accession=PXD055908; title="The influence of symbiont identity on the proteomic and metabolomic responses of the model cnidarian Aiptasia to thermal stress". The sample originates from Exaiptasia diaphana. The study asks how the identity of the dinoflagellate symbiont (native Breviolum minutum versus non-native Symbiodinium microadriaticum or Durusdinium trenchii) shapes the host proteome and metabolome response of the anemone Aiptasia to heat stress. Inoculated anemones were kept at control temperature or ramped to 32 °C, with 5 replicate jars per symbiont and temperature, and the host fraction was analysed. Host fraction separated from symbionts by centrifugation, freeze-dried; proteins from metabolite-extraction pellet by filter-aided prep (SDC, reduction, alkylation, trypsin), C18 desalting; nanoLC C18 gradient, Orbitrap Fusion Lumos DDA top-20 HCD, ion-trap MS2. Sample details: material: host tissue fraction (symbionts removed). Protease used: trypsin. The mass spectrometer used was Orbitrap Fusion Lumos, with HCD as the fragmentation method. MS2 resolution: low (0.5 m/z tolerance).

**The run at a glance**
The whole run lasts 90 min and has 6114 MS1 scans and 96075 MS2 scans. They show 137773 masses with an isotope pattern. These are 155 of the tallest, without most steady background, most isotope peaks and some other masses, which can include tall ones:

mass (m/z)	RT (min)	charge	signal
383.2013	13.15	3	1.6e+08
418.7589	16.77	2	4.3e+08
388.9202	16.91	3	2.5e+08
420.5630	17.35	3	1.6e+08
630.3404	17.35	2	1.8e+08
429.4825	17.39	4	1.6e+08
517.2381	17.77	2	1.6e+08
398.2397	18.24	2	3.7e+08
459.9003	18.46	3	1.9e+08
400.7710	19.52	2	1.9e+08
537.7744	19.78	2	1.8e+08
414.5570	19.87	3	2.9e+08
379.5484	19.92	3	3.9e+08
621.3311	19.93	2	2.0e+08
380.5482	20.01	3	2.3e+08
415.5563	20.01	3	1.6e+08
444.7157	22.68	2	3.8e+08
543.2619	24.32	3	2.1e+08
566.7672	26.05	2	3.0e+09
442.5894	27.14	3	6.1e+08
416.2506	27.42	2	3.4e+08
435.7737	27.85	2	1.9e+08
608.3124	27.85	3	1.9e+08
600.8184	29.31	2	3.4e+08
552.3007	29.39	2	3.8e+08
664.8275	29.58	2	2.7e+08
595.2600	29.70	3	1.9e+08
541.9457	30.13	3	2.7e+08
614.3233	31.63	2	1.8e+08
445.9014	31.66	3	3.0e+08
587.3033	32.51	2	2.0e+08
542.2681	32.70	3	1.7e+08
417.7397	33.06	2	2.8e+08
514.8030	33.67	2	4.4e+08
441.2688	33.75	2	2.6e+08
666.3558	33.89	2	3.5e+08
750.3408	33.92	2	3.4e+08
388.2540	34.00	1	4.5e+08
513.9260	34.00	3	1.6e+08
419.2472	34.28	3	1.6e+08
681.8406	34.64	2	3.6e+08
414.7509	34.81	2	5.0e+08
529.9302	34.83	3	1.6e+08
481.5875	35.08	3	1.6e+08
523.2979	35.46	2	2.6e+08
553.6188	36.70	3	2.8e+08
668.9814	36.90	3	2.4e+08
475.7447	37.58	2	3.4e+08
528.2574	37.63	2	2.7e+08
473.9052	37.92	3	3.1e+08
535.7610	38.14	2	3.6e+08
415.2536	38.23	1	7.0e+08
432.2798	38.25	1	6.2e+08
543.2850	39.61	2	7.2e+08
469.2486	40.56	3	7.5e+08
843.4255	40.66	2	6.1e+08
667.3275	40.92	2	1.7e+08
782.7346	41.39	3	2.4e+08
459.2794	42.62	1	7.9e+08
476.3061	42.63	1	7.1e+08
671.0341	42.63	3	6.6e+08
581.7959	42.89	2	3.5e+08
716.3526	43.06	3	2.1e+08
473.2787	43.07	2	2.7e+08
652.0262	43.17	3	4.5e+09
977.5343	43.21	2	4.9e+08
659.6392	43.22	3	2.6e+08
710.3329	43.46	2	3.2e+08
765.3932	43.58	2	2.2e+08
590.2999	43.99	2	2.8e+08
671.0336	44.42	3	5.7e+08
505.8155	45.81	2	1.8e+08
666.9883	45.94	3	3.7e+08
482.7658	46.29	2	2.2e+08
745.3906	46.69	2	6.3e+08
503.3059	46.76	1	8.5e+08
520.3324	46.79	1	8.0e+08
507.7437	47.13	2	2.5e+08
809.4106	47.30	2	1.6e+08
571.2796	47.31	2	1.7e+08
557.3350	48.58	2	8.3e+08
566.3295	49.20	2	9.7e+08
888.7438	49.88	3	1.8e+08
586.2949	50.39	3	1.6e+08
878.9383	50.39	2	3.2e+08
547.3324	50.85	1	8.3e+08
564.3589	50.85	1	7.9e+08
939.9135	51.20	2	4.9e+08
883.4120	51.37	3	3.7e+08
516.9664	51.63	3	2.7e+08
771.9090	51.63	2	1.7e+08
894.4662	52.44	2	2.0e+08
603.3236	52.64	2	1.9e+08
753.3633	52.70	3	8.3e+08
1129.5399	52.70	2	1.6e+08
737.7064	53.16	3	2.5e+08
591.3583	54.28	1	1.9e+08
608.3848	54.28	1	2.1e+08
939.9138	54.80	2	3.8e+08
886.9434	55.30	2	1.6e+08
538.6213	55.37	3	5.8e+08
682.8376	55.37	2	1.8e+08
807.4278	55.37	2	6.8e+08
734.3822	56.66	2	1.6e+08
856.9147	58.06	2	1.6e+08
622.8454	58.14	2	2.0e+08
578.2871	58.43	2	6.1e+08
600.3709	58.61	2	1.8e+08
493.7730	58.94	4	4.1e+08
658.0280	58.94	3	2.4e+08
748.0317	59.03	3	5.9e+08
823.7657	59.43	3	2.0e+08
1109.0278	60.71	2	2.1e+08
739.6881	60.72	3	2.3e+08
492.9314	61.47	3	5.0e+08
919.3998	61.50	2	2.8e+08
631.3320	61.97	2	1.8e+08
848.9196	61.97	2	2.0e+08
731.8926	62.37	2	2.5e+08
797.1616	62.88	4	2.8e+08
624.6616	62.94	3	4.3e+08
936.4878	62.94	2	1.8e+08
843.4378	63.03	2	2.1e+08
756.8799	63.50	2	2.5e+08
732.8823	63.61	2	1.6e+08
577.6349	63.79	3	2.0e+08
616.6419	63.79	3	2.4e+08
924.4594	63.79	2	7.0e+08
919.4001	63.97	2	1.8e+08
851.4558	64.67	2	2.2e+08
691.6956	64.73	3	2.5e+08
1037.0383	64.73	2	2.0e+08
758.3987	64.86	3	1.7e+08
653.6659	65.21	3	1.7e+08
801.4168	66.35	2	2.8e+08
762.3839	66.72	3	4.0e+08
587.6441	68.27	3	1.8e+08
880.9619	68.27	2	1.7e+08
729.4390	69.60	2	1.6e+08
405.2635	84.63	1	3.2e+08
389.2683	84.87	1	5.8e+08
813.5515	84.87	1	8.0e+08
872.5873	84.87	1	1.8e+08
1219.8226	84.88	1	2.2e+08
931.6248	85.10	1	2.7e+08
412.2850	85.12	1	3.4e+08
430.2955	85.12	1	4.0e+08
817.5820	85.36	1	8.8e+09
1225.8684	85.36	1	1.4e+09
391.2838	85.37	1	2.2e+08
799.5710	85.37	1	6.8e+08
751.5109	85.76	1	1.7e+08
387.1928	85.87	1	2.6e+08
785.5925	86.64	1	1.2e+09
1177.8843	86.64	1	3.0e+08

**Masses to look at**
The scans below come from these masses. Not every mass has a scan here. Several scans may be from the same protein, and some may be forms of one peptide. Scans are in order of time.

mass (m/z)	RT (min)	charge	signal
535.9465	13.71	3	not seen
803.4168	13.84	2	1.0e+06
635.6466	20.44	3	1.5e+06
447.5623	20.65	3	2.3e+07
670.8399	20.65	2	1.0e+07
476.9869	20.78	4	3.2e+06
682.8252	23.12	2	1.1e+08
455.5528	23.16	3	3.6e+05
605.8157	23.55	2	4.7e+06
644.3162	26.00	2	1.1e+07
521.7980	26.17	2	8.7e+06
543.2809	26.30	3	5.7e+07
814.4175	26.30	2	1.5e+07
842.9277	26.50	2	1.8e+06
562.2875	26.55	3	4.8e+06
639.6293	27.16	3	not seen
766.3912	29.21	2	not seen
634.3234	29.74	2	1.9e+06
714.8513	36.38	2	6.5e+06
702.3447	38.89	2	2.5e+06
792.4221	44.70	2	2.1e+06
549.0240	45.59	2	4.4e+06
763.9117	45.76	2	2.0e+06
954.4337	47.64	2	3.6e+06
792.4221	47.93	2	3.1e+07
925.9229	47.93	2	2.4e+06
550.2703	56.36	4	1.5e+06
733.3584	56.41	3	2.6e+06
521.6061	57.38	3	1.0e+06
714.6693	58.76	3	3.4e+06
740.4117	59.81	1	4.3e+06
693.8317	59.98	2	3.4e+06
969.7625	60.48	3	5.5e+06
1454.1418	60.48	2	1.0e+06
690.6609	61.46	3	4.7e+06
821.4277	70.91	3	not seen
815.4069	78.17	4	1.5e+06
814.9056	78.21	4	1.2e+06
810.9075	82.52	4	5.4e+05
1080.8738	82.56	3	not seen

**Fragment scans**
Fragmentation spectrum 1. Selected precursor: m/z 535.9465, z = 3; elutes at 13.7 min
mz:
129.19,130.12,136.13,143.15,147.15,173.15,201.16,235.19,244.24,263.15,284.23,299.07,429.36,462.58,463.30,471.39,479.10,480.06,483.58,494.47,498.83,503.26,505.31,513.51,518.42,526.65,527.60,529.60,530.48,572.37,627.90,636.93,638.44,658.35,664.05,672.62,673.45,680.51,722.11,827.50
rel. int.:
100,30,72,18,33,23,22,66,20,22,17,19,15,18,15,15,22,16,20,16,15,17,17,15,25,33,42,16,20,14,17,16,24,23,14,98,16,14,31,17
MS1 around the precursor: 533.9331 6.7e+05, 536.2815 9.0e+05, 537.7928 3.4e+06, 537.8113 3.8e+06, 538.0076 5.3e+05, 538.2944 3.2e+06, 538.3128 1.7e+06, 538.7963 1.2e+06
Annotation:
147.15,y(1)
284.23,y(2)
638.44,y(5)
498.83,y(8)++
572.37,y(9)++
636.93,y(10)++
672.62,y(11)++
722.11,y(12)++
263.15,b(2)
463.30,b(4)
129.19,y(1)-H2O
235.19,a(2)
136.13,immonium Y
Best hit: YVAEFTKEPEKHK, probability 0.99
Source protein: 14-3-3 domain-containing protein (A0A913Y920)

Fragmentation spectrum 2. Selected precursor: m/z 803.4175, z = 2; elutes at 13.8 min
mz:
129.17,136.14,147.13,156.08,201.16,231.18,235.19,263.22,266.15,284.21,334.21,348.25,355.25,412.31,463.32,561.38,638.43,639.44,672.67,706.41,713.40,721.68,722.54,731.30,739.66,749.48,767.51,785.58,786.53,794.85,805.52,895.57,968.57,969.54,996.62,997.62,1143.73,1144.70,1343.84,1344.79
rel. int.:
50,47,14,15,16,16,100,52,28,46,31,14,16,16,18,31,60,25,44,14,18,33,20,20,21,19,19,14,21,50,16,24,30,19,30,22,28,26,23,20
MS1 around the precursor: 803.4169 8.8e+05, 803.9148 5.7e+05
The same neutral mass as scan 1, in a different charge state and at about the same time. The peaks in common include that scan's b(2), b(4), y(1), y(2), y(5) and y(11)++.
Annotation:
147.13,y(1)
284.21,y(2)
412.31,y(3)
638.43,y(5)
767.51,y(6)
895.57,y(7)
996.62,y(8)
1143.73,y(9)
1343.84,y(11)
672.67,y(11)++
263.22,b(2)
334.21,b(3)
463.32,b(4)
968.57,b(8)
129.17,y(1)-H2O
266.15,y(2)-H2O
749.48,y(6)-H2O
235.19,a(2)
794.85,precursor-H2O++
639.44,y(5) 13C
969.54,b(8) 13C
997.62,y(8) 13C
1344.79,y(11) 13C
Best hit: YVAEFTKEPEKHK, probability 0.99
Source protein: 14-3-3 domain-containing protein (A0A913Y920)

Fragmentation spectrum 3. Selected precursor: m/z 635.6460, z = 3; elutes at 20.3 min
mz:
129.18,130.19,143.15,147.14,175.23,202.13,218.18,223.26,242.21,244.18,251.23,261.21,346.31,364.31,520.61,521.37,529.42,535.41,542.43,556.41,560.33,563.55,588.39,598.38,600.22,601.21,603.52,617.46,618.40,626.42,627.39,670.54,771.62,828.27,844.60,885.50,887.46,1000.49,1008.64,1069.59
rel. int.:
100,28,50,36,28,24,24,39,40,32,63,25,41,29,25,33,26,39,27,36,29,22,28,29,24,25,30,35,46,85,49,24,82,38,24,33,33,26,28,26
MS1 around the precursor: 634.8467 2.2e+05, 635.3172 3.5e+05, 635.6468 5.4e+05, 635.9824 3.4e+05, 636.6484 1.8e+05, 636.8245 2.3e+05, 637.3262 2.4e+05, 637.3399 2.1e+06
Annotation:
147.14,y(1)
218.18,y(2)
598.38,y(5)
1069.59,y(9)
535.41,y(9)++
771.62,y(13)++
828.27,y(14)++
251.23,b(2)
364.31,b(3)
844.60,b(14)++
563.55,b(14)+++
129.18,y(1)-H2O
670.54,y(11)-H2O++
346.31,b(3)-H2O
223.26,a(2)
Best hit: HLIPSC(cam)QDLKDHQDAK, probability 0.90
Source protein: 14-3-3 domain-containing protein (A0A913Y920)

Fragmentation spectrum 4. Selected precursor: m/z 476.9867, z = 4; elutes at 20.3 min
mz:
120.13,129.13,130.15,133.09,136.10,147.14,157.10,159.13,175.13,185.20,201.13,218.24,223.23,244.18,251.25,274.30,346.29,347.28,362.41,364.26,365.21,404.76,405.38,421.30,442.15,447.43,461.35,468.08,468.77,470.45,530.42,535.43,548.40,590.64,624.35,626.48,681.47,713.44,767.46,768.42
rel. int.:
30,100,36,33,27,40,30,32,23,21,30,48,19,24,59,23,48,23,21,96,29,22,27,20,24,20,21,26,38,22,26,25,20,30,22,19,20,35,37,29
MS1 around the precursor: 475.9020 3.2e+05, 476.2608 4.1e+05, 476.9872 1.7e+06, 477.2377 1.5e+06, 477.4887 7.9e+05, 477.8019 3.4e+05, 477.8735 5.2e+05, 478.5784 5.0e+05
The same neutral mass as scan 3, in a different charge state and at about the same time. Recurring here: scan 3's b(2), b(3), y(1), y(2) and y(9)++.
Annotation:
147.14,y(1)
218.24,y(2)
713.44,y(6)
421.30,y(7)++
535.43,y(9)++
251.25,b(2)
364.26,b(3)
548.40,b(5)
129.13,y(1)-H2O
346.29,b(3)-H2O
530.42,b(5)-H2O
223.23,a(2)
461.35,y(4) or b(4)
365.21,b(3) 13C
Best hit: HLIPSC(cam)QDLKDHQDAK, probability 0.99
Source protein: 14-3-3 domain-containing protein (A0A913Y920)

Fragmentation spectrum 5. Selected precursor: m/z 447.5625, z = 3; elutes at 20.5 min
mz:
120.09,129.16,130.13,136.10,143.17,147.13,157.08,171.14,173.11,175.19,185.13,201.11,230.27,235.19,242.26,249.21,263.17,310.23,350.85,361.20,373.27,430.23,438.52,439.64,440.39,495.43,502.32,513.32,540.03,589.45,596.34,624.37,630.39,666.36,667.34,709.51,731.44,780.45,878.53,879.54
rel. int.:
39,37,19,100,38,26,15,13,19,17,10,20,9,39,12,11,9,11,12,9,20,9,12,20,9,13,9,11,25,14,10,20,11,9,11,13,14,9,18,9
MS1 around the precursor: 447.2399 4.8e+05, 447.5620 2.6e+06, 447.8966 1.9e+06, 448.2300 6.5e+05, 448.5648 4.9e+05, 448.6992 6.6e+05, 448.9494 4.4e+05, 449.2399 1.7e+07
Relative to scan 1, this peptide measures about 265.15 Da lighter. The peaks in common include scan 1's b(2) and y(1). Moved by the same mass, divided by the ion's charge: scan 1's y(5) to 373.27 (y(3) here), y(9)++ to 439.64 (y(7)++ here), y(11)++ to 540.03 (y(9)++ here).
Annotation:
147.13,y(1)
373.27,y(3)
502.32,y(4)
630.39,y(5)
731.44,y(6)
878.53,y(7)
439.64,y(7)++
540.03,y(9)++
263.17,b(2)
129.16,y(1)-H2O
235.19,a(2)
120.09,immonium F
136.10,immonium Y
879.54,y(7) 13C
Best hit: YVAEFTKEPEK, probability 0.99
Source protein: 14-3-3 domain-containing protein (A0A913Y920)

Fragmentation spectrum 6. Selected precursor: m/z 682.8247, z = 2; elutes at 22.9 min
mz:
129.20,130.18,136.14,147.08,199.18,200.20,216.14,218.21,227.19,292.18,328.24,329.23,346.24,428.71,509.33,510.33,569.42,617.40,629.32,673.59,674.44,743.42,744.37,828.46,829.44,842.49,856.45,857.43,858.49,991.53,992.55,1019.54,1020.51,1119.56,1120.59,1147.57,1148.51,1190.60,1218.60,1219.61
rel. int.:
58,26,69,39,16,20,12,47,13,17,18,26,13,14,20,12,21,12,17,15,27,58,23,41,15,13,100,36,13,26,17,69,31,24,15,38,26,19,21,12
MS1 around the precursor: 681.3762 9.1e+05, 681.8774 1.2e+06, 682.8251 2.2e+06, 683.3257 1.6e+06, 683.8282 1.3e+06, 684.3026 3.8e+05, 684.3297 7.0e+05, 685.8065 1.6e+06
Annotation:
147.08,y(1)
218.21,y(2)
346.24,y(3)
509.33,y(4)
629.32,b(5)
743.42,b(6)
856.45,b(7)
428.71,b(7)++
1019.54,b(8)
1147.57,b(9)
1218.60,b(10)
129.20,y(1)-H2O
200.20,y(2)-H2O
328.24,y(3)-H2O
329.23,y(3)-NH3
617.40,y(10)-H2O++
991.53,a(8)
1190.60,a(10)
1119.56,y(9)-NH3 or a(9)
136.14,immonium Y
744.37,b(6) 13C
857.43,b(7) 13C
1020.51,b(8) 13C
1148.51,b(9) 13C
1219.61,b(10) 13C
Best hit: (ac)-ADRDENIYQAK, probability 0.99
Source protein: 14-3-3 domain-containing protein (A0A913Y920)

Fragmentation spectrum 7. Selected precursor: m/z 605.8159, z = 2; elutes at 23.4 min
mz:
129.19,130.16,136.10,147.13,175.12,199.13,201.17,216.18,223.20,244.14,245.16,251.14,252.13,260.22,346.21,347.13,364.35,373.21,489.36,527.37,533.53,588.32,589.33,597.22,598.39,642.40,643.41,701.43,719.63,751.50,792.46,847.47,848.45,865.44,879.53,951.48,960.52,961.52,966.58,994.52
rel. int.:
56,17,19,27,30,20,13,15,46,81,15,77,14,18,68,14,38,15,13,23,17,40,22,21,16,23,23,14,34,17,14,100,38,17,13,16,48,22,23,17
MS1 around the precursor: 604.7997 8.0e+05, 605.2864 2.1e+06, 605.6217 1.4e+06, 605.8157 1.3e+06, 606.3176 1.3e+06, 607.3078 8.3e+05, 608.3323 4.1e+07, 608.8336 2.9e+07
Compared with scan 3, the neutral mass is about 694.30 Da lighter. The peaks in common include scan 3's b(2), b(3) and y(1).
Annotation:
147.13,y(1)
260.22,y(2)
847.47,y(7)
960.52,y(8)
251.14,b(2)
364.35,b(3)
951.48,b(8)
129.19,y(1)-H2O
346.21,b(3)-H2O
223.20,a(2)
848.45,y(7) 13C
961.52,y(8) 13C
Best hit: HLIPSC(cam)QDLK, probability 0.80 or another sequence or form, probability 0.20
Source protein: 14-3-3 domain-containing protein (A0A913Y920), if the peptide is right

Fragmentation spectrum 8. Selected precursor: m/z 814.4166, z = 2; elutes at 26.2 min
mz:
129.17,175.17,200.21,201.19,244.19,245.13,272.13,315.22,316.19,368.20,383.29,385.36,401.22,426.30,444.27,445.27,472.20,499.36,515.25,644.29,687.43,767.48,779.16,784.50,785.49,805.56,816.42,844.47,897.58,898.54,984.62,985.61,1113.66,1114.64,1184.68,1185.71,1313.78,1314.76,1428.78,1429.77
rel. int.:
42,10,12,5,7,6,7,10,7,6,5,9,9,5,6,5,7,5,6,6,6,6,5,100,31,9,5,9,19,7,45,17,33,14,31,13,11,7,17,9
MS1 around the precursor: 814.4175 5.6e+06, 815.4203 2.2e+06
Annotation:
175.17,y(1)
385.36,y(3)
499.36,y(4)
687.43,y(6)
784.50,y(7)
897.58,y(8)
984.62,y(9)
1113.66,y(10)
1184.68,y(11)
1313.78,y(12)
1428.78,y(13)
779.16,y(14)++
200.21,b(2)
315.22,b(3)
444.27,b(4)
515.25,b(5)
644.29,b(6)
844.47,b(8)
368.20,y(3)-NH3
767.48,y(7)-NH3
426.30,b(4)-H2O
816.42,a(8)
805.56,precursor-H2O++
785.49,y(7) 13C
898.54,y(8) 13C
985.61,y(9) 13C
1114.64,y(10) 13C
1185.71,y(11) 13C
1314.76,y(12) 13C
1429.77,y(13) 13C
Best hit: AKDEAESLPSTNPIR, probability 0.99
Source protein: 14-3-3 domain-containing protein (A0A913Y920)

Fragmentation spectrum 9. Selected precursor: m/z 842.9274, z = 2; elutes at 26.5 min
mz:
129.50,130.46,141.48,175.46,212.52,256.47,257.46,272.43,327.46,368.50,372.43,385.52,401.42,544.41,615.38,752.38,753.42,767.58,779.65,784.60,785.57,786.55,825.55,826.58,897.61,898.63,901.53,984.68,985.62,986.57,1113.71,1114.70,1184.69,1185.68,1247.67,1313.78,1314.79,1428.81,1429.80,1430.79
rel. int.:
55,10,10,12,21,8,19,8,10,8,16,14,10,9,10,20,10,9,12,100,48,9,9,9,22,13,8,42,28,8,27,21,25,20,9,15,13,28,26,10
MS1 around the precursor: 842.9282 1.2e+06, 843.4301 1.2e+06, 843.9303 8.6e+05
Compared with scan 8, this peptide measures about 57.02 Da heavier. Recurring here: that scan's y(3), y(7), y(8), y(9), y(10), y(11), y(12) and y(13). Shifted by that mass: scan 8's b(2) to 257.46, b(3) to 372.43, b(8) to 901.53.
Annotation:
175.46,y(1)
385.52,y(3)
784.60,y(7)
897.61,y(8)
984.68,y(9)
1113.71,y(10)
1184.69,y(11)
1313.78,y(12)
1428.81,y(13)
129.50,b(1)
257.46,b(2)
372.43,b(3)
901.53,b(8)
368.50,y(3)-NH3
767.58,y(7)-NH3
544.41,a(5)
785.57,y(7) 13C
898.63,y(8) 13C
985.62,y(9) 13C
1114.70,y(10) 13C
1185.68,y(11) 13C
1314.79,y(12) 13C
1429.80,y(13) 13C
Best hit: (cam)-AKDEAESLPSTNPIR, probability 0.85 or another sequence or form, probability 0.15
Source protein: 14-3-3 domain-containing protein (A0A913Y920)

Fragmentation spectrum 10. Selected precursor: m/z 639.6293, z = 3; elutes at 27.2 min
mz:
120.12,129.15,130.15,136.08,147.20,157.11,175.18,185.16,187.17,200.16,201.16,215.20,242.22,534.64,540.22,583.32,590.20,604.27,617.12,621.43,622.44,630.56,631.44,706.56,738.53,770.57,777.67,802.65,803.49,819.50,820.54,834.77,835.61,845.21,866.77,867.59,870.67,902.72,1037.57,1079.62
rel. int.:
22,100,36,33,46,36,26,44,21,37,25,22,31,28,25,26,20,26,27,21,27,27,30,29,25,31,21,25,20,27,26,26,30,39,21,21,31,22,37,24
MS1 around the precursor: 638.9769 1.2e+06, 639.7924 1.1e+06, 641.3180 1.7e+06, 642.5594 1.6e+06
Annotation:
147.20,y(1)
738.53,y(12)++
802.65,y(13)++
866.77,y(14)++
902.72,y(15)++
185.16,b(2)
129.15,y(1)-H2O
157.11,a(2)
136.08,immonium Y
Best hit: LAEQAERYDEM(ox)VTAM(ox)K, probability 0.80 or another sequence or form, probability 0.20
Source protein: 14-3-3 domain-containing protein (A0A913Y920), if the peptide is right

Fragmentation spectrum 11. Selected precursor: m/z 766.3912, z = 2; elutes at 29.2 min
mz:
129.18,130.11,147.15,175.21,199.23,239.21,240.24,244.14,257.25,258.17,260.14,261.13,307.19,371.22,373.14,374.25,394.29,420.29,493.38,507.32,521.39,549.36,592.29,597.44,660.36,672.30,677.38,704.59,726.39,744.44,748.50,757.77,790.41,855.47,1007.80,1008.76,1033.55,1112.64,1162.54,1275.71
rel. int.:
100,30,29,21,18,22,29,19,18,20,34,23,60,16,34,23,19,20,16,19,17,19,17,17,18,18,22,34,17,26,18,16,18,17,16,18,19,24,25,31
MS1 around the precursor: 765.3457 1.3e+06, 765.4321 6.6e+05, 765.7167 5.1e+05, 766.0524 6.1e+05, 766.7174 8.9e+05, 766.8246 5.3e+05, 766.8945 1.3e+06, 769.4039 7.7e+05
Annotation:
147.15,y(1)
307.19,y(2)
420.29,y(3)
549.36,y(4)
677.38,y(5)
790.41,y(6)
1033.55,y(8)
1162.54,y(9)
1275.71,y(10)
257.25,b(2)
855.47,b(7)
1112.64,b(9)
129.18,y(1)-H2O
660.36,y(5)-NH3
239.21,b(2)-H2O
240.24,b(2)-NH3
757.77,precursor-H2O++
Best hit: KQIENELQEIC(cam)K, probability 0.99
Source protein: 14-3-3 domain-containing protein (A0A913Y920)

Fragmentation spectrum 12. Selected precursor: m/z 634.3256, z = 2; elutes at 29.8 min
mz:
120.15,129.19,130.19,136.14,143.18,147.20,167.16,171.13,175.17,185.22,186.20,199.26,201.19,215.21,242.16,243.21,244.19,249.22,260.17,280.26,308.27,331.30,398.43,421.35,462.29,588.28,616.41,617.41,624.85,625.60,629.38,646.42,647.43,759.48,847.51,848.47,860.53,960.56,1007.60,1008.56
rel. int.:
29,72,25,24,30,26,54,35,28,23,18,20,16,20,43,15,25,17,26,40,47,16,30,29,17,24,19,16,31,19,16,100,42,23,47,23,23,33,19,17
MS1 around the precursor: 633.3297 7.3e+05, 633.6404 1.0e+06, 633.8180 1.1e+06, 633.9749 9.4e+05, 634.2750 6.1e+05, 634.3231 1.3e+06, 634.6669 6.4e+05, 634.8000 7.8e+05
Annotation:
147.20,y(1)
260.17,y(2)
847.51,y(7)
960.56,y(8)
308.27,b(2)
421.35,b(3)
1008.56,b(8)
129.19,y(1)-H2O
167.16,a(1)
280.26,a(2)
624.85,precursor-H2O++
848.47,y(7) 13C
Best hit: (cam)-HLIPSC(cam)QDLK, probability 0.20 or H(cam)LIPSC(cam)QDLK, probability 0.15 or another sequence or form, probability 0.65
Same sequence; the site is what is uncertain.
Source protein: 14-3-3 domain-containing protein (A0A913Y920), if the peptide is right

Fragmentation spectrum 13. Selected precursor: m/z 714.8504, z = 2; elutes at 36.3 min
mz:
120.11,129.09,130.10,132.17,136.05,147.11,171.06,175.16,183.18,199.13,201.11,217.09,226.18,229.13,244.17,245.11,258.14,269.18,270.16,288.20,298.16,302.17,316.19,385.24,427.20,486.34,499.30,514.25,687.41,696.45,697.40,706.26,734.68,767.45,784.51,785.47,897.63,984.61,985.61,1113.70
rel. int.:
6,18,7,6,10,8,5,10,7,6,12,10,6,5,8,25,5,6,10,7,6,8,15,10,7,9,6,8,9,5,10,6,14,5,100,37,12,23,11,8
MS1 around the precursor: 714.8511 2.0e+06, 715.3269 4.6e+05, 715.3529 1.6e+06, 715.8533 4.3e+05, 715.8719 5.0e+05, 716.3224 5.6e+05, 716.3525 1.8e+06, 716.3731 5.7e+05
Against scan 8, the neutral mass is about 199.13 Da lighter. Recurring here: that scan's y(1), y(3), y(4), y(6), y(7), y(8), y(9) and y(10). Moved by the same mass: scan 8's b(4) to 245.11 (b(2) here), b(5) to 316.19 (b(3) here).
Annotation:
175.16,y(1)
385.24,y(3)
499.30,y(4)
687.41,y(6)
784.51,y(7)
897.63,y(8)
984.61,y(9)
1113.70,y(10)
245.11,b(2)
316.19,b(3)
270.16,y(2)-H2O
767.45,y(7)-NH3
298.16,b(3)-H2O
427.20,b(4)-H2O
514.25,b(5)-H2O
217.09,a(2)
785.47,y(7) 13C
985.61,y(9) 13C
Best hit: DEAESLPSTNPIR, probability 0.99
Source protein: 14-3-3 domain-containing protein (A0A913Y920)

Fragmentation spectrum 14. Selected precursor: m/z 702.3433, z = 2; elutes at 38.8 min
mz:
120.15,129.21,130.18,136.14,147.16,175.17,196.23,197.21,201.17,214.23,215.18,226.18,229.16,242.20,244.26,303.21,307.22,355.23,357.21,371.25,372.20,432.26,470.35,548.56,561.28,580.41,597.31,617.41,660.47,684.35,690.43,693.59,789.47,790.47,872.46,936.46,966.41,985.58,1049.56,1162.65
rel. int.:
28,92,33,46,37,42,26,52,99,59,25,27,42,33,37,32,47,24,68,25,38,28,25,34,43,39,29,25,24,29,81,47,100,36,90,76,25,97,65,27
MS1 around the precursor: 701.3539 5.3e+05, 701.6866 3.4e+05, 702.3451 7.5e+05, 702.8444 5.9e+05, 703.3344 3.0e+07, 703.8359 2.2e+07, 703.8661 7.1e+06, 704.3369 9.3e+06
Relative to scan 11, this peptide measures about 128.10 Da lighter. Shared peaks include scan 11's y(1), y(2), y(6) and y(9).
Annotation:
147.16,y(1)
307.22,y(2)
790.47,y(6)
1162.65,y(9)
242.20,b(2)
371.25,b(3)
129.21,y(1)-H2O
660.47,y(5)-NH3
597.31,b(5)-NH3
966.41,b(8)-H2O
214.23,a(2)
693.59,precursor-H2O++
Best hit: QIENELQEIC(cam)K, probability 0.99
Source protein: 14-3-3 domain-containing protein (A0A913Y920)

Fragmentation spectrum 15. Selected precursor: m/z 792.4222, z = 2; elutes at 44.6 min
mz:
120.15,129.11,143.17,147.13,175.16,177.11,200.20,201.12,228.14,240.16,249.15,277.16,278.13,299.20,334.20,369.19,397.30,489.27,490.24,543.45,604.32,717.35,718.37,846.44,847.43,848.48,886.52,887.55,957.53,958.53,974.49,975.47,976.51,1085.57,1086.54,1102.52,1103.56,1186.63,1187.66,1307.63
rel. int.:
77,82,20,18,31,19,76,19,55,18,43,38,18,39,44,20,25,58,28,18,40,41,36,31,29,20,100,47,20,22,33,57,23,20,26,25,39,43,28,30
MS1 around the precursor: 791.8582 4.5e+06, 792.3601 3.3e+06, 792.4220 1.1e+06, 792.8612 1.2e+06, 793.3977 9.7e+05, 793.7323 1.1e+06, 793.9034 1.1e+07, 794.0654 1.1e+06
Annotation:
175.16,y(1)
490.24,y(3)
886.52,y(7)
1186.63,y(10)
228.14,b(2)
299.20,b(3)
200.20,a(2)
887.55,y(7) 13C
1187.66,y(10) 13C
Best hit: NIAVSNVPLSVE(cam)ER, probability 0.20 or NIAVSNVPLSVEE(cam)R, probability 0.20 or another sequence or form, probability 0.60
Same sequence; the site is what is uncertain.
Source protein: 14-3-3 domain-containing protein (A0A913Y920), if the peptide is right

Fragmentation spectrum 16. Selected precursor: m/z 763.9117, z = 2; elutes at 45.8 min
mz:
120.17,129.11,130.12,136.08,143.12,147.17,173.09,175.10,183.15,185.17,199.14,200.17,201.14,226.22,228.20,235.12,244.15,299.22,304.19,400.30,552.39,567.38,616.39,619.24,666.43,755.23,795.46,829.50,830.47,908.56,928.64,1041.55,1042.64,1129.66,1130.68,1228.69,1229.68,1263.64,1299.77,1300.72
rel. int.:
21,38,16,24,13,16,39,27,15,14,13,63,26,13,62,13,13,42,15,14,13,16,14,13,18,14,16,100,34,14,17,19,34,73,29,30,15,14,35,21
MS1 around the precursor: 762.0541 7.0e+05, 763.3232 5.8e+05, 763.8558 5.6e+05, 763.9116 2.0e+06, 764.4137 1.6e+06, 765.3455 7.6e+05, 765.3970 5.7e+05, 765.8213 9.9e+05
Annotation:
175.10,y(1)
304.19,y(2)
619.24,y(5)
829.50,y(7)
928.64,y(8)
1042.64,y(9)
1129.66,y(10)
1228.69,y(11)
1299.77,y(12)
228.20,b(2)
299.22,b(3)
795.46,b(8)
908.56,b(9)
200.17,a(2)
755.23,precursor-H2O++
830.47,y(7) 13C
1130.68,y(10) 13C
1229.68,y(11) 13C
1300.72,y(12) 13C
Best hit: NIAVSNVPLSVEER, probability 0.99
Source protein: 14-3-3 domain-containing protein (A0A913Y920)

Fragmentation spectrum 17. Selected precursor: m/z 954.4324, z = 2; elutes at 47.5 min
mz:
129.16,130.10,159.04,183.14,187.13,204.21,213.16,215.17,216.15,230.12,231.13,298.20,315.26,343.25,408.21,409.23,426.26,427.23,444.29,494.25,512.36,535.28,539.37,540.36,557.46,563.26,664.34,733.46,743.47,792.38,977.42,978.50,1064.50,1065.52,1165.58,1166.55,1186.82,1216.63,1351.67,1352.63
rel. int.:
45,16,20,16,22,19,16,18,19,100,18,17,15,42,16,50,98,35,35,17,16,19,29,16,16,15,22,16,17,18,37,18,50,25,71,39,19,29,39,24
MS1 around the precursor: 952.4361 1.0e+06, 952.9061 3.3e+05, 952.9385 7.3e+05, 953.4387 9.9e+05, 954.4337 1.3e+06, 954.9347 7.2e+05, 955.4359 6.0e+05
Annotation:
535.28,y(4)
664.34,y(5)
792.38,y(6)
977.42,y(8)
1064.50,y(9)
1165.58,y(10)
1351.67,y(11)
230.12,b(2)
343.25,b(3)
444.29,b(4)
557.46,b(5)
743.47,b(6)
129.16,y(1)-H2O
216.15,y(2)-H2O
213.16,b(2)-NH3
426.26,b(4)-H2O
539.37,b(5)-H2O
315.26,a(3)
1216.63,a(11)
159.04,immonium W
427.23,b(4)-H2O 13C
978.50,y(8) 13C
1065.52,y(9) 13C
1166.55,y(10) 13C
1352.63,y(11) 13C
Best hit: DNLTLWTSGQQEDE(cam)SK, probability 0.40 or DNLTLWTSGQQED(cam)ESK, probability 0.30 or another sequence or form, probability 0.30
Same sequence; the site is what is uncertain.
Source protein: 14-3-3 domain-containing protein (A0A913Y920), if the peptide is right

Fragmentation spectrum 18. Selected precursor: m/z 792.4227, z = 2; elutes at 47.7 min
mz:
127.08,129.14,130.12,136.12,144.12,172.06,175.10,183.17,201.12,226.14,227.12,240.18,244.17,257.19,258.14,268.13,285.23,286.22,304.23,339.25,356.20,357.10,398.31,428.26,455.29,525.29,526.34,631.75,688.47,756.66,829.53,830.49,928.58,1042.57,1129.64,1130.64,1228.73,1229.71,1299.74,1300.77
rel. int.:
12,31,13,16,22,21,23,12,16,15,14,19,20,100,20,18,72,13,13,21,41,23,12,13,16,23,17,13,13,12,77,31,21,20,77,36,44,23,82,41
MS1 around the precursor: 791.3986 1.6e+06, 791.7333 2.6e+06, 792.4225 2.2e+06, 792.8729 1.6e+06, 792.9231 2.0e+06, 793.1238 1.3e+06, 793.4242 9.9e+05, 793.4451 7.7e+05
Against scan 16, this peptide measures about 57.02 Da heavier. Recurring here: that scan's y(1), y(2), y(7), y(8), y(9), y(10), y(11) and y(12). Shifted by that mass: scan 16's b(2) to 285.23, b(3) to 356.20.
Annotation:
175.10,y(1)
304.23,y(2)
829.53,y(7)
928.58,y(8)
1042.57,y(9)
1129.64,y(10)
1228.73,y(11)
1299.74,y(12)
172.06,b(1)
285.23,b(2)
356.20,b(3)
455.29,b(4)
268.13,b(2)-NH3
339.25,b(3)-NH3
525.29,b(5)-NH3
144.12,a(1)
257.19,a(2)
830.49,y(7) 13C
1130.64,y(10) 13C
1229.71,y(11) 13C
1300.77,y(12) 13C
Best hit: (cam)-NIAVSNVPLSVEER, probability 0.70 or another sequence or form, probability 0.30
Source protein: 14-3-3 domain-containing protein (A0A913Y920), if the peptide is right

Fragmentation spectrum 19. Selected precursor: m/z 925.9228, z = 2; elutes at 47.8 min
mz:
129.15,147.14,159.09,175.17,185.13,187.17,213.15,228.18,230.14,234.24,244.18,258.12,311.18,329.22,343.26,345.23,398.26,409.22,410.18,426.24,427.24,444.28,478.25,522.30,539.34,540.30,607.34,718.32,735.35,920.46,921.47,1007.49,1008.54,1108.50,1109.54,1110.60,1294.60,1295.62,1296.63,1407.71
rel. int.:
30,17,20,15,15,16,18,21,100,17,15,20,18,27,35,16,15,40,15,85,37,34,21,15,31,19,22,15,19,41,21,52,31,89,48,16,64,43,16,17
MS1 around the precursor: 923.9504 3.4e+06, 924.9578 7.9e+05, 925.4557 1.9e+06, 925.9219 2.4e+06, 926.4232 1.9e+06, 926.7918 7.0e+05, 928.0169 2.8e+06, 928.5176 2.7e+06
Annotation:
147.14,y(1)
234.24,y(2)
478.25,y(4)
607.34,y(5)
735.35,y(6)
920.46,y(8)
1007.49,y(9)
1108.50,y(10)
1294.60,y(11)
1407.71,y(12)
230.14,b(2)
343.26,b(3)
444.28,b(4)
129.15,y(1)-H2O
345.23,y(3)-H2O
718.32,y(6)-NH3
213.15,b(2)-NH3
426.24,b(4)-H2O
539.34,b(5)-H2O
159.09,immonium W
921.47,y(8) 13C
1008.54,y(9) 13C
1109.54,y(10) 13C
1295.62,y(11) 13C
Best hit: DNLTLWTSGQQEDESK, probability 0.99
Source protein: 14-3-3 domain-containing protein (A0A913Y920)

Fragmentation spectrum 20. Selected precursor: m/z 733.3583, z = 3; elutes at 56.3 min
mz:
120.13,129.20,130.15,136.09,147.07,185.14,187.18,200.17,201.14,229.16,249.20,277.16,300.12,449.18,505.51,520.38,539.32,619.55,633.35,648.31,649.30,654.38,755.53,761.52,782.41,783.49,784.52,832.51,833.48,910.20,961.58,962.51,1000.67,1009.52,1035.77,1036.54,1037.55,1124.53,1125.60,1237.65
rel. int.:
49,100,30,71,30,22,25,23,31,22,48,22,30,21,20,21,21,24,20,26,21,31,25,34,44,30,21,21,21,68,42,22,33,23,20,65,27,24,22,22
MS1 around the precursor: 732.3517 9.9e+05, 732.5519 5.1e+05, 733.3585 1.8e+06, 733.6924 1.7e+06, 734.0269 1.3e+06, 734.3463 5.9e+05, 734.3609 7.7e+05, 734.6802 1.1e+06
Annotation:
147.07,y(1)
539.32,y(4)
654.38,y(5)
782.41,y(6)
1009.52,y(8)
505.51,y(8)++
1124.53,y(9)
1237.65,y(10)
619.55,y(10)++
1035.77,y(18)++
200.17,b(2)
648.31,b(6)
761.52,b(7)
832.51,b(8)
961.58,b(9)
129.20,y(1)-H2O
120.13,immonium F
136.09,immonium Y
962.51,b(9) 13C
Best hit: KAFDDAIAELDNLKDDNYK, probability 0.99
Source protein: 14-3-3 domain-containing protein (A0A913Y920)

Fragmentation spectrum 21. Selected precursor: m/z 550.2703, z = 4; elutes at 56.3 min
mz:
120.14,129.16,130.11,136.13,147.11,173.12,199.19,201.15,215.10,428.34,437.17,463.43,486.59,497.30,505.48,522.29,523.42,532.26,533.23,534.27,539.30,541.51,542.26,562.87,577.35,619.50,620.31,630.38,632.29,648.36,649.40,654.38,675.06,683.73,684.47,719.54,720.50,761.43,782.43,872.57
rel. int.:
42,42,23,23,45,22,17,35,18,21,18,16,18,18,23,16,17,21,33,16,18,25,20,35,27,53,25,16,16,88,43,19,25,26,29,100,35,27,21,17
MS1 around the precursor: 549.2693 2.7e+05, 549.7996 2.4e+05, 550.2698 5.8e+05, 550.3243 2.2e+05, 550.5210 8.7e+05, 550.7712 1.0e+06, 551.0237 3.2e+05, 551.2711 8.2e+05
Same neutral mass as scan 20, at another charge and at about the same time. The peaks in common include scan 20's b(6), b(7), y(1), y(4), y(5), y(6), y(8)++ and y(10)++.
Annotation:
147.11,y(1)
539.30,y(4)
654.38,y(5)
782.43,y(6)
505.48,y(8)++
562.87,y(9)++
619.50,y(10)++
683.73,y(11)++
719.54,y(12)++
541.51,y(14)+++
577.35,b(5)
648.36,b(6)
761.43,b(7)
129.16,y(1)-H2O
522.29,y(4)-NH3
675.06,y(11)-H2O++
630.38,b(6)-H2O or b(17)+++
120.14,immonium F
136.13,immonium Y
649.40,b(6) 13C
Best hit: KAFDDAIAELDNLKDDNYK, probability 0.99
Source protein: 14-3-3 domain-containing protein (A0A913Y920)

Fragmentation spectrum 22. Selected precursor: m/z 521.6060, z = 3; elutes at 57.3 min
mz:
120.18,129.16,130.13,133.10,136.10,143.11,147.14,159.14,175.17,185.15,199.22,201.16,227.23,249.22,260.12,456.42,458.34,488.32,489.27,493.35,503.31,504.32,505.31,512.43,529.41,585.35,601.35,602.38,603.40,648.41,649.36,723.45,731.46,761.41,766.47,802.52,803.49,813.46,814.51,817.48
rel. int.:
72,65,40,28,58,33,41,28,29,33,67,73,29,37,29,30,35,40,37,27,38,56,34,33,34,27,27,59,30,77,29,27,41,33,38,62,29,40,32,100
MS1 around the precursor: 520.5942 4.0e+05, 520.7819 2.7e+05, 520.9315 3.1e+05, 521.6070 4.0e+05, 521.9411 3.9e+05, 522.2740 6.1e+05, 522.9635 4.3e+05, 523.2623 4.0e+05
Relative to scan 21, this peptide measures about 635.26 Da lighter. Shared peaks include that scan's b(6), b(7) and y(1).
Annotation:
147.14,y(1)
260.12,y(2)
489.27,y(4)
602.38,y(5)
731.46,y(6)
802.52,y(7)
458.34,y(8)++
648.41,b(6)
761.41,b(7)
129.16,y(1)-H2O
585.35,y(5)-NH3
120.18,immonium F
603.40,y(5) 13C
649.36,b(6) 13C
803.49,y(7) 13C
Best hit: KAFDDAIAELDNLK, probability 0.99
Source protein: 14-3-3 domain-containing protein (A0A913Y920)

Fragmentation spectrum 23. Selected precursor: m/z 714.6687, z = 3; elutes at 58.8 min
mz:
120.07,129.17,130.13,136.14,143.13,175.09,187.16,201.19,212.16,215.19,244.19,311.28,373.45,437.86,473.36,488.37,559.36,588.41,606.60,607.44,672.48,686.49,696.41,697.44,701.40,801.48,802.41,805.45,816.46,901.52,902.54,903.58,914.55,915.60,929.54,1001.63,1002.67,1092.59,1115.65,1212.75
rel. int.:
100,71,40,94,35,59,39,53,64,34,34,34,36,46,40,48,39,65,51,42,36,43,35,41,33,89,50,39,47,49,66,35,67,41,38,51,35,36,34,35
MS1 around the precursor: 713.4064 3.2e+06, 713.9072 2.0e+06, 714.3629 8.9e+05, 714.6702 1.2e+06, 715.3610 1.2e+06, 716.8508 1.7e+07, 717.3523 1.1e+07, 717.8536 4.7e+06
Annotation:
175.09,y(1)
901.52,y(6)
1115.65,y(8)
187.16,b(1)
559.36,b(5)
136.14,immonium Y
Best hit: (cam)-EAATEGEGPKLTMM(ox)REYR, probability 0.35 or another sequence or form, probability 0.65
Source protein: 14-3-3 domain-containing protein (A0A913Y920), if the peptide is right

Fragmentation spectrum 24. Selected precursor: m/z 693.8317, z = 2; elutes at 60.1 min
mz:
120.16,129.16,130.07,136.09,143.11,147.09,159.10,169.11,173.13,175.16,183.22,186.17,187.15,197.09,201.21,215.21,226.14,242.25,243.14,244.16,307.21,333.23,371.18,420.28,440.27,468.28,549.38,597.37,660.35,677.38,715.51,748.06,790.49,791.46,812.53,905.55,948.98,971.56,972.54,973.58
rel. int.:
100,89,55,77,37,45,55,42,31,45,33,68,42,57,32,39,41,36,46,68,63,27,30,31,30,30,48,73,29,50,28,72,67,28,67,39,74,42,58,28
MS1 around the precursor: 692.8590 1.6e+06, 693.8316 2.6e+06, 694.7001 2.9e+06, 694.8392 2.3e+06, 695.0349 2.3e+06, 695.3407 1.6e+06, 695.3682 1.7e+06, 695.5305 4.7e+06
Relative to scan 14, the neutral mass is about 17.02 Da lighter. Recurring here: that scan's y(1), y(2) and y(6).
Annotation:
147.09,y(1)
307.21,y(2)
420.28,y(3)
549.38,y(4)
677.38,y(5)
790.49,y(6)
468.28,b(4)
597.37,b(5)
129.16,y(1)-H2O
660.35,y(5)-NH3
197.09,a(2)
791.46,y(6) 13C
Best hit: (pyro)-QIENELQEIC(cam)K, probability 0.99
Source protein: 14-3-3 domain-containing protein (A0A913Y920)

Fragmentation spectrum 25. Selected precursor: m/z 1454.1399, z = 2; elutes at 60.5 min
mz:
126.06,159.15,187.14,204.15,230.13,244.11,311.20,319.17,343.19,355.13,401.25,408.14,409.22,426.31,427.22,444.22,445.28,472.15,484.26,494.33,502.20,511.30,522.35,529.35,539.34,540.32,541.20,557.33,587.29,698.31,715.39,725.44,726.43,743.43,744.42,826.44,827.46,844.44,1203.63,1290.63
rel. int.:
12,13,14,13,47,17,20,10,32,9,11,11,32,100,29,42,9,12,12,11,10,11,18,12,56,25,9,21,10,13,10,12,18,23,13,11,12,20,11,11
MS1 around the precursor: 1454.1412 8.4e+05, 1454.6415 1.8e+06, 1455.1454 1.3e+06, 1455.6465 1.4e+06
Relative to scan 19, the neutral mass is about 1056.43 Da heavier. Shared peaks include scan 19's b(2), b(3) and b(4). Shifted by that mass: scan 19's y(1) to 1203.63 (y(11) here), y(2) to 1290.63 (y(12) here).
Annotation:
319.17,y(3)
1203.63,y(11)
1290.63,y(12)
230.13,b(2)
343.19,b(3)
444.22,b(4)
557.33,b(5)
743.43,b(6)
844.44,b(7)
187.14,y(2)-H2O
426.31,b(4)-H2O
539.34,b(5)-H2O
725.44,b(6)-H2O
726.43,b(6)-NH3
826.44,b(7)-H2O
827.46,b(7)-NH3
529.35,a(5)
715.39,a(6)
159.15,immonium W
445.28,b(4) 13C
744.42,b(6) 13C
Best hit: DNLTLWTSGQQEDESKGDIQDVENEG, probability 0.90
Source protein: 14-3-3 domain-containing protein (A0A913Y920)

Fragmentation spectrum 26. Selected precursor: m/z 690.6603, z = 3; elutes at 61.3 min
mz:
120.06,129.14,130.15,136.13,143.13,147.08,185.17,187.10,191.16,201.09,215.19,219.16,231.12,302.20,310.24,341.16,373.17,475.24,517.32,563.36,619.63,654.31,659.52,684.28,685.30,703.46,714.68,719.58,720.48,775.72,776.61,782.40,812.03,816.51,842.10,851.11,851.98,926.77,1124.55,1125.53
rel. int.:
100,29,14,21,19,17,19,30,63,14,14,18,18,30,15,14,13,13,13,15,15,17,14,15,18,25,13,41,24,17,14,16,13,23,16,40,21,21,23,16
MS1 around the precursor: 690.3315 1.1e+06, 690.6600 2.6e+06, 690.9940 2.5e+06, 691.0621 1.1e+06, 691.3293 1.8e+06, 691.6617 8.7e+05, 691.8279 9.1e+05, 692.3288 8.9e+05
Compared with scan 21, this peptide measures about 128.09 Da lighter. Recurring here: that scan's y(1), y(5), y(6), y(10)++ and y(12)++.
Annotation:
147.08,y(1)
310.24,y(2)
654.31,y(5)
782.40,y(6)
1124.55,y(9)
619.63,y(10)++
684.28,y(11)++
719.58,y(12)++
775.72,y(13)++
926.77,y(16)++
219.16,b(2)
129.14,y(1)-H2O
201.09,b(2)-H2O
191.16,a(2)
120.06,immonium F
136.13,immonium Y
1125.53,y(9) 13C
Best hit: AFDDAIAELDNLKDDNYK, probability 0.99
Source protein: 14-3-3 domain-containing protein (A0A913Y920)

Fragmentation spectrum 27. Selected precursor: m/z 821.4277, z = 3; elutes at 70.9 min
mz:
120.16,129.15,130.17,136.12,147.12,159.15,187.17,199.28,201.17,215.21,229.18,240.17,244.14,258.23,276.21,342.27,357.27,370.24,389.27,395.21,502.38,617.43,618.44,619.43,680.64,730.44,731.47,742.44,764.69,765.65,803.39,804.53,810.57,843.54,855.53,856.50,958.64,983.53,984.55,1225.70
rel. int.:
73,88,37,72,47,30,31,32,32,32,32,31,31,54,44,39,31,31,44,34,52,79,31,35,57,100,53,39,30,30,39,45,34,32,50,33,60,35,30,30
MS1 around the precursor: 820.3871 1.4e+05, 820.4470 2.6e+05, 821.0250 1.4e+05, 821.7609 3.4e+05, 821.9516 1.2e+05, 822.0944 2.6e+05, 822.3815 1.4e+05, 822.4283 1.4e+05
Annotation:
147.12,y(1)
276.21,y(2)
389.27,y(3)
502.38,y(4)
617.43,y(5)
730.44,y(6)
843.54,y(7)
958.64,y(8)
619.43,y(10)++
804.53,y(13)++
370.24,b(3)
742.44,b(6)
855.53,b(7)
983.53,b(8)
1225.70,b(10)
810.57,b(13)++
240.17,b(2)-NH3
229.18,a(2)
342.27,a(3)
129.15,y(1)-H2O or b(2)++
618.44,y(5) 13C
731.47,y(6) 13C
856.50,b(7) 13C
Best hit: KQIENELQEIC(triox)KDILDLLEK, probability 0.80 or another sequence or form, probability 0.20
Source protein: 14-3-3 domain-containing protein (A0A913Y920), if the peptide is right

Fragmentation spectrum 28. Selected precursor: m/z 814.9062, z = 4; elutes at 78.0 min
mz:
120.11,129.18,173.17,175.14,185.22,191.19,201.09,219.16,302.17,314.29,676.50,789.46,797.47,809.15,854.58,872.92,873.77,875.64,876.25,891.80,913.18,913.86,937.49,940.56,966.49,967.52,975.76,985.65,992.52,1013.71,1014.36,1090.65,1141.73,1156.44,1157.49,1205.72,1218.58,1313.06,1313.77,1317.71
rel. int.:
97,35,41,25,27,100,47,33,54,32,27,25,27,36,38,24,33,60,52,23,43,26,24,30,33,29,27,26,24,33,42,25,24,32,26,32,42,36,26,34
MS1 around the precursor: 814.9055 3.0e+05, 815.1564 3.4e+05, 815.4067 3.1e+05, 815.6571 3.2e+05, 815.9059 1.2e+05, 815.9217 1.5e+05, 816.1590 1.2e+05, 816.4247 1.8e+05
Annotation:
175.14,y(1)
676.50,y(5)
789.46,y(6)
1090.65,y(9)
1205.72,y(10)
1156.44,y(19)++
809.15,y(20)+++
1313.06,y(22)++
875.64,y(22)+++
913.18,y(23)+++
1013.71,y(26)+++
219.16,b(2)
191.19,a(2)
201.09,b(2)-H2O or y(3)++
120.11,immonium F
Best hit: AFDDAIAELDNLKDDNYKDSTLIM(ox)QLLR, probability 0.90
Source protein: 14-3-3 domain-containing protein (A0A913Y920)

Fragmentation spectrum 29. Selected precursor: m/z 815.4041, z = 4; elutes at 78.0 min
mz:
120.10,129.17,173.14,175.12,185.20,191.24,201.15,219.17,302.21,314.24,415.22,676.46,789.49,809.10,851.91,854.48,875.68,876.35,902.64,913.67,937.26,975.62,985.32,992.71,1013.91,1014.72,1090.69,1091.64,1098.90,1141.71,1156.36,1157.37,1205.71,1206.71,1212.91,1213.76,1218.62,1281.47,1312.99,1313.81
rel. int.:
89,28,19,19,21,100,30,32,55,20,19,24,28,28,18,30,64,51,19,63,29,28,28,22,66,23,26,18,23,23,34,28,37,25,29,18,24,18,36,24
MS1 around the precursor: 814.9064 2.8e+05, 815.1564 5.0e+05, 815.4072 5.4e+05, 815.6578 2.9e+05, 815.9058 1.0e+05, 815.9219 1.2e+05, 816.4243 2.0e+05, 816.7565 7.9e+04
Annotation:
175.12,y(1)
676.46,y(5)
789.49,y(6)
902.64,y(7)
1090.69,y(9)
1205.71,y(10)
1098.90,y(18)++
1156.36,y(19)++
1312.99,y(22)++
913.67,y(23)+++
937.26,y(24)+++
975.62,y(25)+++
1013.91,y(26)+++
219.17,b(2)
191.24,a(2)
201.15,b(2)-H2O or y(3)++
120.10,immonium F
1091.64,y(9) 13C
1206.71,y(10) 13C
Best hit: AFDDAIAELDNLKDDN(deam)YKDSTLIM(ox)QLLR as its M+1 isotope, probability 0.50 or AFDDAIAELDN(deam)LKDDNYKDSTLIM(ox)QLLR as its M+1 isotope, probability 0.40 or another sequence or form, probability 0.10
Source protein: 14-3-3 domain-containing protein (A0A913Y920)

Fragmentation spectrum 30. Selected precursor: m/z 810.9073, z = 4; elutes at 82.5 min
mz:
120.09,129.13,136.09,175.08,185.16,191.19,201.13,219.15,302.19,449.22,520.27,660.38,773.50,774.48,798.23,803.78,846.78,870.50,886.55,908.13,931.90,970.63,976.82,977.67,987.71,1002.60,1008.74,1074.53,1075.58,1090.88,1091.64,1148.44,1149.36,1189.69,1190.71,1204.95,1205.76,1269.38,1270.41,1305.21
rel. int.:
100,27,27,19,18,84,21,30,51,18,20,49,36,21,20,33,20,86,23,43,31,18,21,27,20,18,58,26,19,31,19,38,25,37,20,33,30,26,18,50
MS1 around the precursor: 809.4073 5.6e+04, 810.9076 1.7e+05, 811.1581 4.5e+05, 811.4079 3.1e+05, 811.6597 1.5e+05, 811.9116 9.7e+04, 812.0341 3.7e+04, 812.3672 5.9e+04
Relative to scan 28, the neutral mass is about 16.00 Da lighter. Shared peaks include that scan's b(2) and y(1). Moved by the same mass, divided by the ion's charge: scan 28's y(5) to 660.38, y(6) to 773.50, y(9) to 1074.53, y(10) to 1189.69, y(19)++ to 1148.44.
Annotation:
175.08,y(1)
660.38,y(5)
773.50,y(6)
886.55,y(7)
987.71,y(8)
1074.53,y(9)
1189.69,y(10)
798.23,y(13)++
976.82,y(16)++
1090.88,y(18)++
1148.44,y(19)++
1204.95,y(20)++
803.78,y(20)+++
1269.38,y(21)++
870.50,y(22)+++
908.13,y(23)+++
931.90,y(24)+++
219.15,b(2)
449.22,b(4)
520.27,b(5)
970.63,y(8)-NH3
191.19,a(2)
201.13,b(2)-H2O or y(3)++
846.78,y(21)+++ or y(14)-H2O++
120.09,immonium F
136.09,immonium Y
774.48,y(6) 13C
1075.58,y(9) 13C
1190.71,y(10) 13C
Best hit: AFDDAIAELDNLKDDNYKDSTLIMQLLR, probability 0.99
Source protein: 14-3-3 domain-containing protein (A0A913Y920)

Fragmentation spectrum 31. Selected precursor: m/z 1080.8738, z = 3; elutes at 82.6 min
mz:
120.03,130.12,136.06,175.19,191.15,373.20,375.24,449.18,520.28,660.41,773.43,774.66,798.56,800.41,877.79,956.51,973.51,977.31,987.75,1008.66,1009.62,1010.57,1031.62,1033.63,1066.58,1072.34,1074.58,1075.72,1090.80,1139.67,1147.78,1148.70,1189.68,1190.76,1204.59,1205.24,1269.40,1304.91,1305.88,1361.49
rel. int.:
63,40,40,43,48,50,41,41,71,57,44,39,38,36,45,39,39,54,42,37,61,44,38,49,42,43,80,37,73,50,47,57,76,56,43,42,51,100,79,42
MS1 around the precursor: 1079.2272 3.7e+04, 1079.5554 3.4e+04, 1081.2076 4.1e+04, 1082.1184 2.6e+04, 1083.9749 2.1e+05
The same neutral mass as scan 30, in a different charge state and at about the same time. Recurring here: scan 30's y(6), y(8), y(9), y(10), y(16)++, y(18)++, y(20)++ and y(21)++.
Annotation:
175.19,y(1)
660.41,y(5)
773.43,y(6)
987.75,y(8)
1074.58,y(9)
1189.68,y(10)
977.31,y(16)++
1033.63,y(17)++
1090.80,y(18)++
1204.59,y(20)++
1269.40,y(21)++
1304.91,y(22)++
1361.49,y(23)++
449.18,b(4)
520.28,b(5)
191.15,a(2)
120.03,immonium F
136.06,immonium Y
1075.72,y(9) 13C
1190.76,y(10) 13C
Best hit: AFDDAIAELDNLKDDNYKDSTLIMQLLR, probability 0.99
Source protein: 14-3-3 domain-containing protein (A0A913Y920)

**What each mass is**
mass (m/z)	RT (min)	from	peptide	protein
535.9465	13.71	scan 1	YVAEFTKEPEKHK	14-3-3 domain-containing protein (A0A913Y920)
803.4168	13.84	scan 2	YVAEFTKEPEKHK	14-3-3 domain-containing protein (A0A913Y920)
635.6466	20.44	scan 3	HLIPSC(cam)QDLKDHQDAK	14-3-3 domain-containing protein (A0A913Y920)
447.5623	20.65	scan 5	YVAEFTKEPEK	14-3-3 domain-containing protein (A0A913Y920)
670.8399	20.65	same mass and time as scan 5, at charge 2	YVAEFTKEPEK	14-3-3 domain-containing protein (A0A913Y920)
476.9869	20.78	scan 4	HLIPSC(cam)QDLKDHQDAK	14-3-3 domain-containing protein (A0A913Y920)
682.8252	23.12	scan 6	(ac)-ADRDENIYQAK	14-3-3 domain-containing protein (A0A913Y920)
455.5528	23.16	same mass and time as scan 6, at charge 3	(ac)-ADRDENIYQAK	14-3-3 domain-containing protein (A0A913Y920)
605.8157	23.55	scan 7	HLIPSC(cam)QDLK (uncertain)	14-3-3 domain-containing protein (A0A913Y920), if the peptide is right
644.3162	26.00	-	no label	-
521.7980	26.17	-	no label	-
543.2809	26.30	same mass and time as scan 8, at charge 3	AKDEAESLPSTNPIR	14-3-3 domain-containing protein (A0A913Y920)
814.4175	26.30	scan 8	AKDEAESLPSTNPIR	14-3-3 domain-containing protein (A0A913Y920)
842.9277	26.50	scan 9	(cam)-AKDEAESLPSTNPIR	14-3-3 domain-containing protein (A0A913Y920)
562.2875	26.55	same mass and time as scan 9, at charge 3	(cam)-AKDEAESLPSTNPIR	14-3-3 domain-containing protein (A0A913Y920)
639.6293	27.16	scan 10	LAEQAERYDEM(ox)VTAM(ox)K (uncertain)	14-3-3 domain-containing protein (A0A913Y920), if the peptide is right
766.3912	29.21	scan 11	KQIENELQEIC(cam)K	14-3-3 domain-containing protein (A0A913Y920)
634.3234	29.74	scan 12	(cam)-HLIPSC(cam)QDLK (only a guess)	14-3-3 domain-containing protein (A0A913Y920), if the peptide is right
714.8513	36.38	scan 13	DEAESLPSTNPIR	14-3-3 domain-containing protein (A0A913Y920)
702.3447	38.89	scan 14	QIENELQEIC(cam)K	14-3-3 domain-containing protein (A0A913Y920)
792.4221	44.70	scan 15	NIAVSNVPLSVE(cam)ER (only a guess)	14-3-3 domain-containing protein (A0A913Y920), if the peptide is right
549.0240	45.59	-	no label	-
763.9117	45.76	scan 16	NIAVSNVPLSVEER	14-3-3 domain-containing protein (A0A913Y920)
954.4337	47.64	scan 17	DNLTLWTSGQQEDE(cam)SK (only a guess)	14-3-3 domain-containing protein (A0A913Y920), if the peptide is right
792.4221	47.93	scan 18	(cam)-NIAVSNVPLSVEER (uncertain)	14-3-3 domain-containing protein (A0A913Y920), if the peptide is right
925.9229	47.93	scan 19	DNLTLWTSGQQEDESK	14-3-3 domain-containing protein (A0A913Y920)
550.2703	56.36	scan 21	KAFDDAIAELDNLKDDNYK	14-3-3 domain-containing protein (A0A913Y920)
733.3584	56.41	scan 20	KAFDDAIAELDNLKDDNYK	14-3-3 domain-containing protein (A0A913Y920)
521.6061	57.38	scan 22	KAFDDAIAELDNLK	14-3-3 domain-containing protein (A0A913Y920)
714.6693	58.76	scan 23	(cam)-EAATEGEGPKLTMM(ox)REYR (only a guess)	14-3-3 domain-containing protein (A0A913Y920), if the peptide is right
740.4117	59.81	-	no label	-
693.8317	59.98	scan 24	(pyro)-QIENELQEIC(cam)K	14-3-3 domain-containing protein (A0A913Y920)
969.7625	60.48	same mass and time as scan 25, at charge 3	DNLTLWTSGQQEDESKGDIQDVENEG	14-3-3 domain-containing protein (A0A913Y920)
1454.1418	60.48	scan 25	DNLTLWTSGQQEDESKGDIQDVENEG	14-3-3 domain-containing protein (A0A913Y920)
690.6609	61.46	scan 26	AFDDAIAELDNLKDDNYK	14-3-3 domain-containing protein (A0A913Y920)
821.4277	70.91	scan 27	KQIENELQEIC(triox)KDILDLLEK (uncertain)	14-3-3 domain-containing protein (A0A913Y920), if the peptide is right
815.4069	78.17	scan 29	AFDDAIAELDNLKDDN(deam)YKDSTLIM(ox)QLLR as its M+1 isotope (uncertain)	14-3-3 domain-containing protein (A0A913Y920)
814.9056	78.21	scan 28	AFDDAIAELDNLKDDNYKDSTLIM(ox)QLLR	14-3-3 domain-containing protein (A0A913Y920)
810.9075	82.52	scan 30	AFDDAIAELDNLKDDNYKDSTLIMQLLR	14-3-3 domain-containing protein (A0A913Y920)
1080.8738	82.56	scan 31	AFDDAIAELDNLKDDNYKDSTLIMQLLR	14-3-3 domain-containing protein (A0A913Y920)

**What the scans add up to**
- Scans 1, 2, 3, 4, 5, 6, 8, 9, 11, 13, 14, 16, 19, 20, 21, 22, 24, 25, 26, 28, 29, 30 and 31: 15 peptides of 14-3-3 domain-containing protein (A0A913Y920). These scans cover residues 2-12, 29-42, 88-99, 108-123, 136-148, 161-175 and 202-256 of its 256 residues. Scans 7, 10, 12, 15, 17, 18, 23 and 27 may belong here too.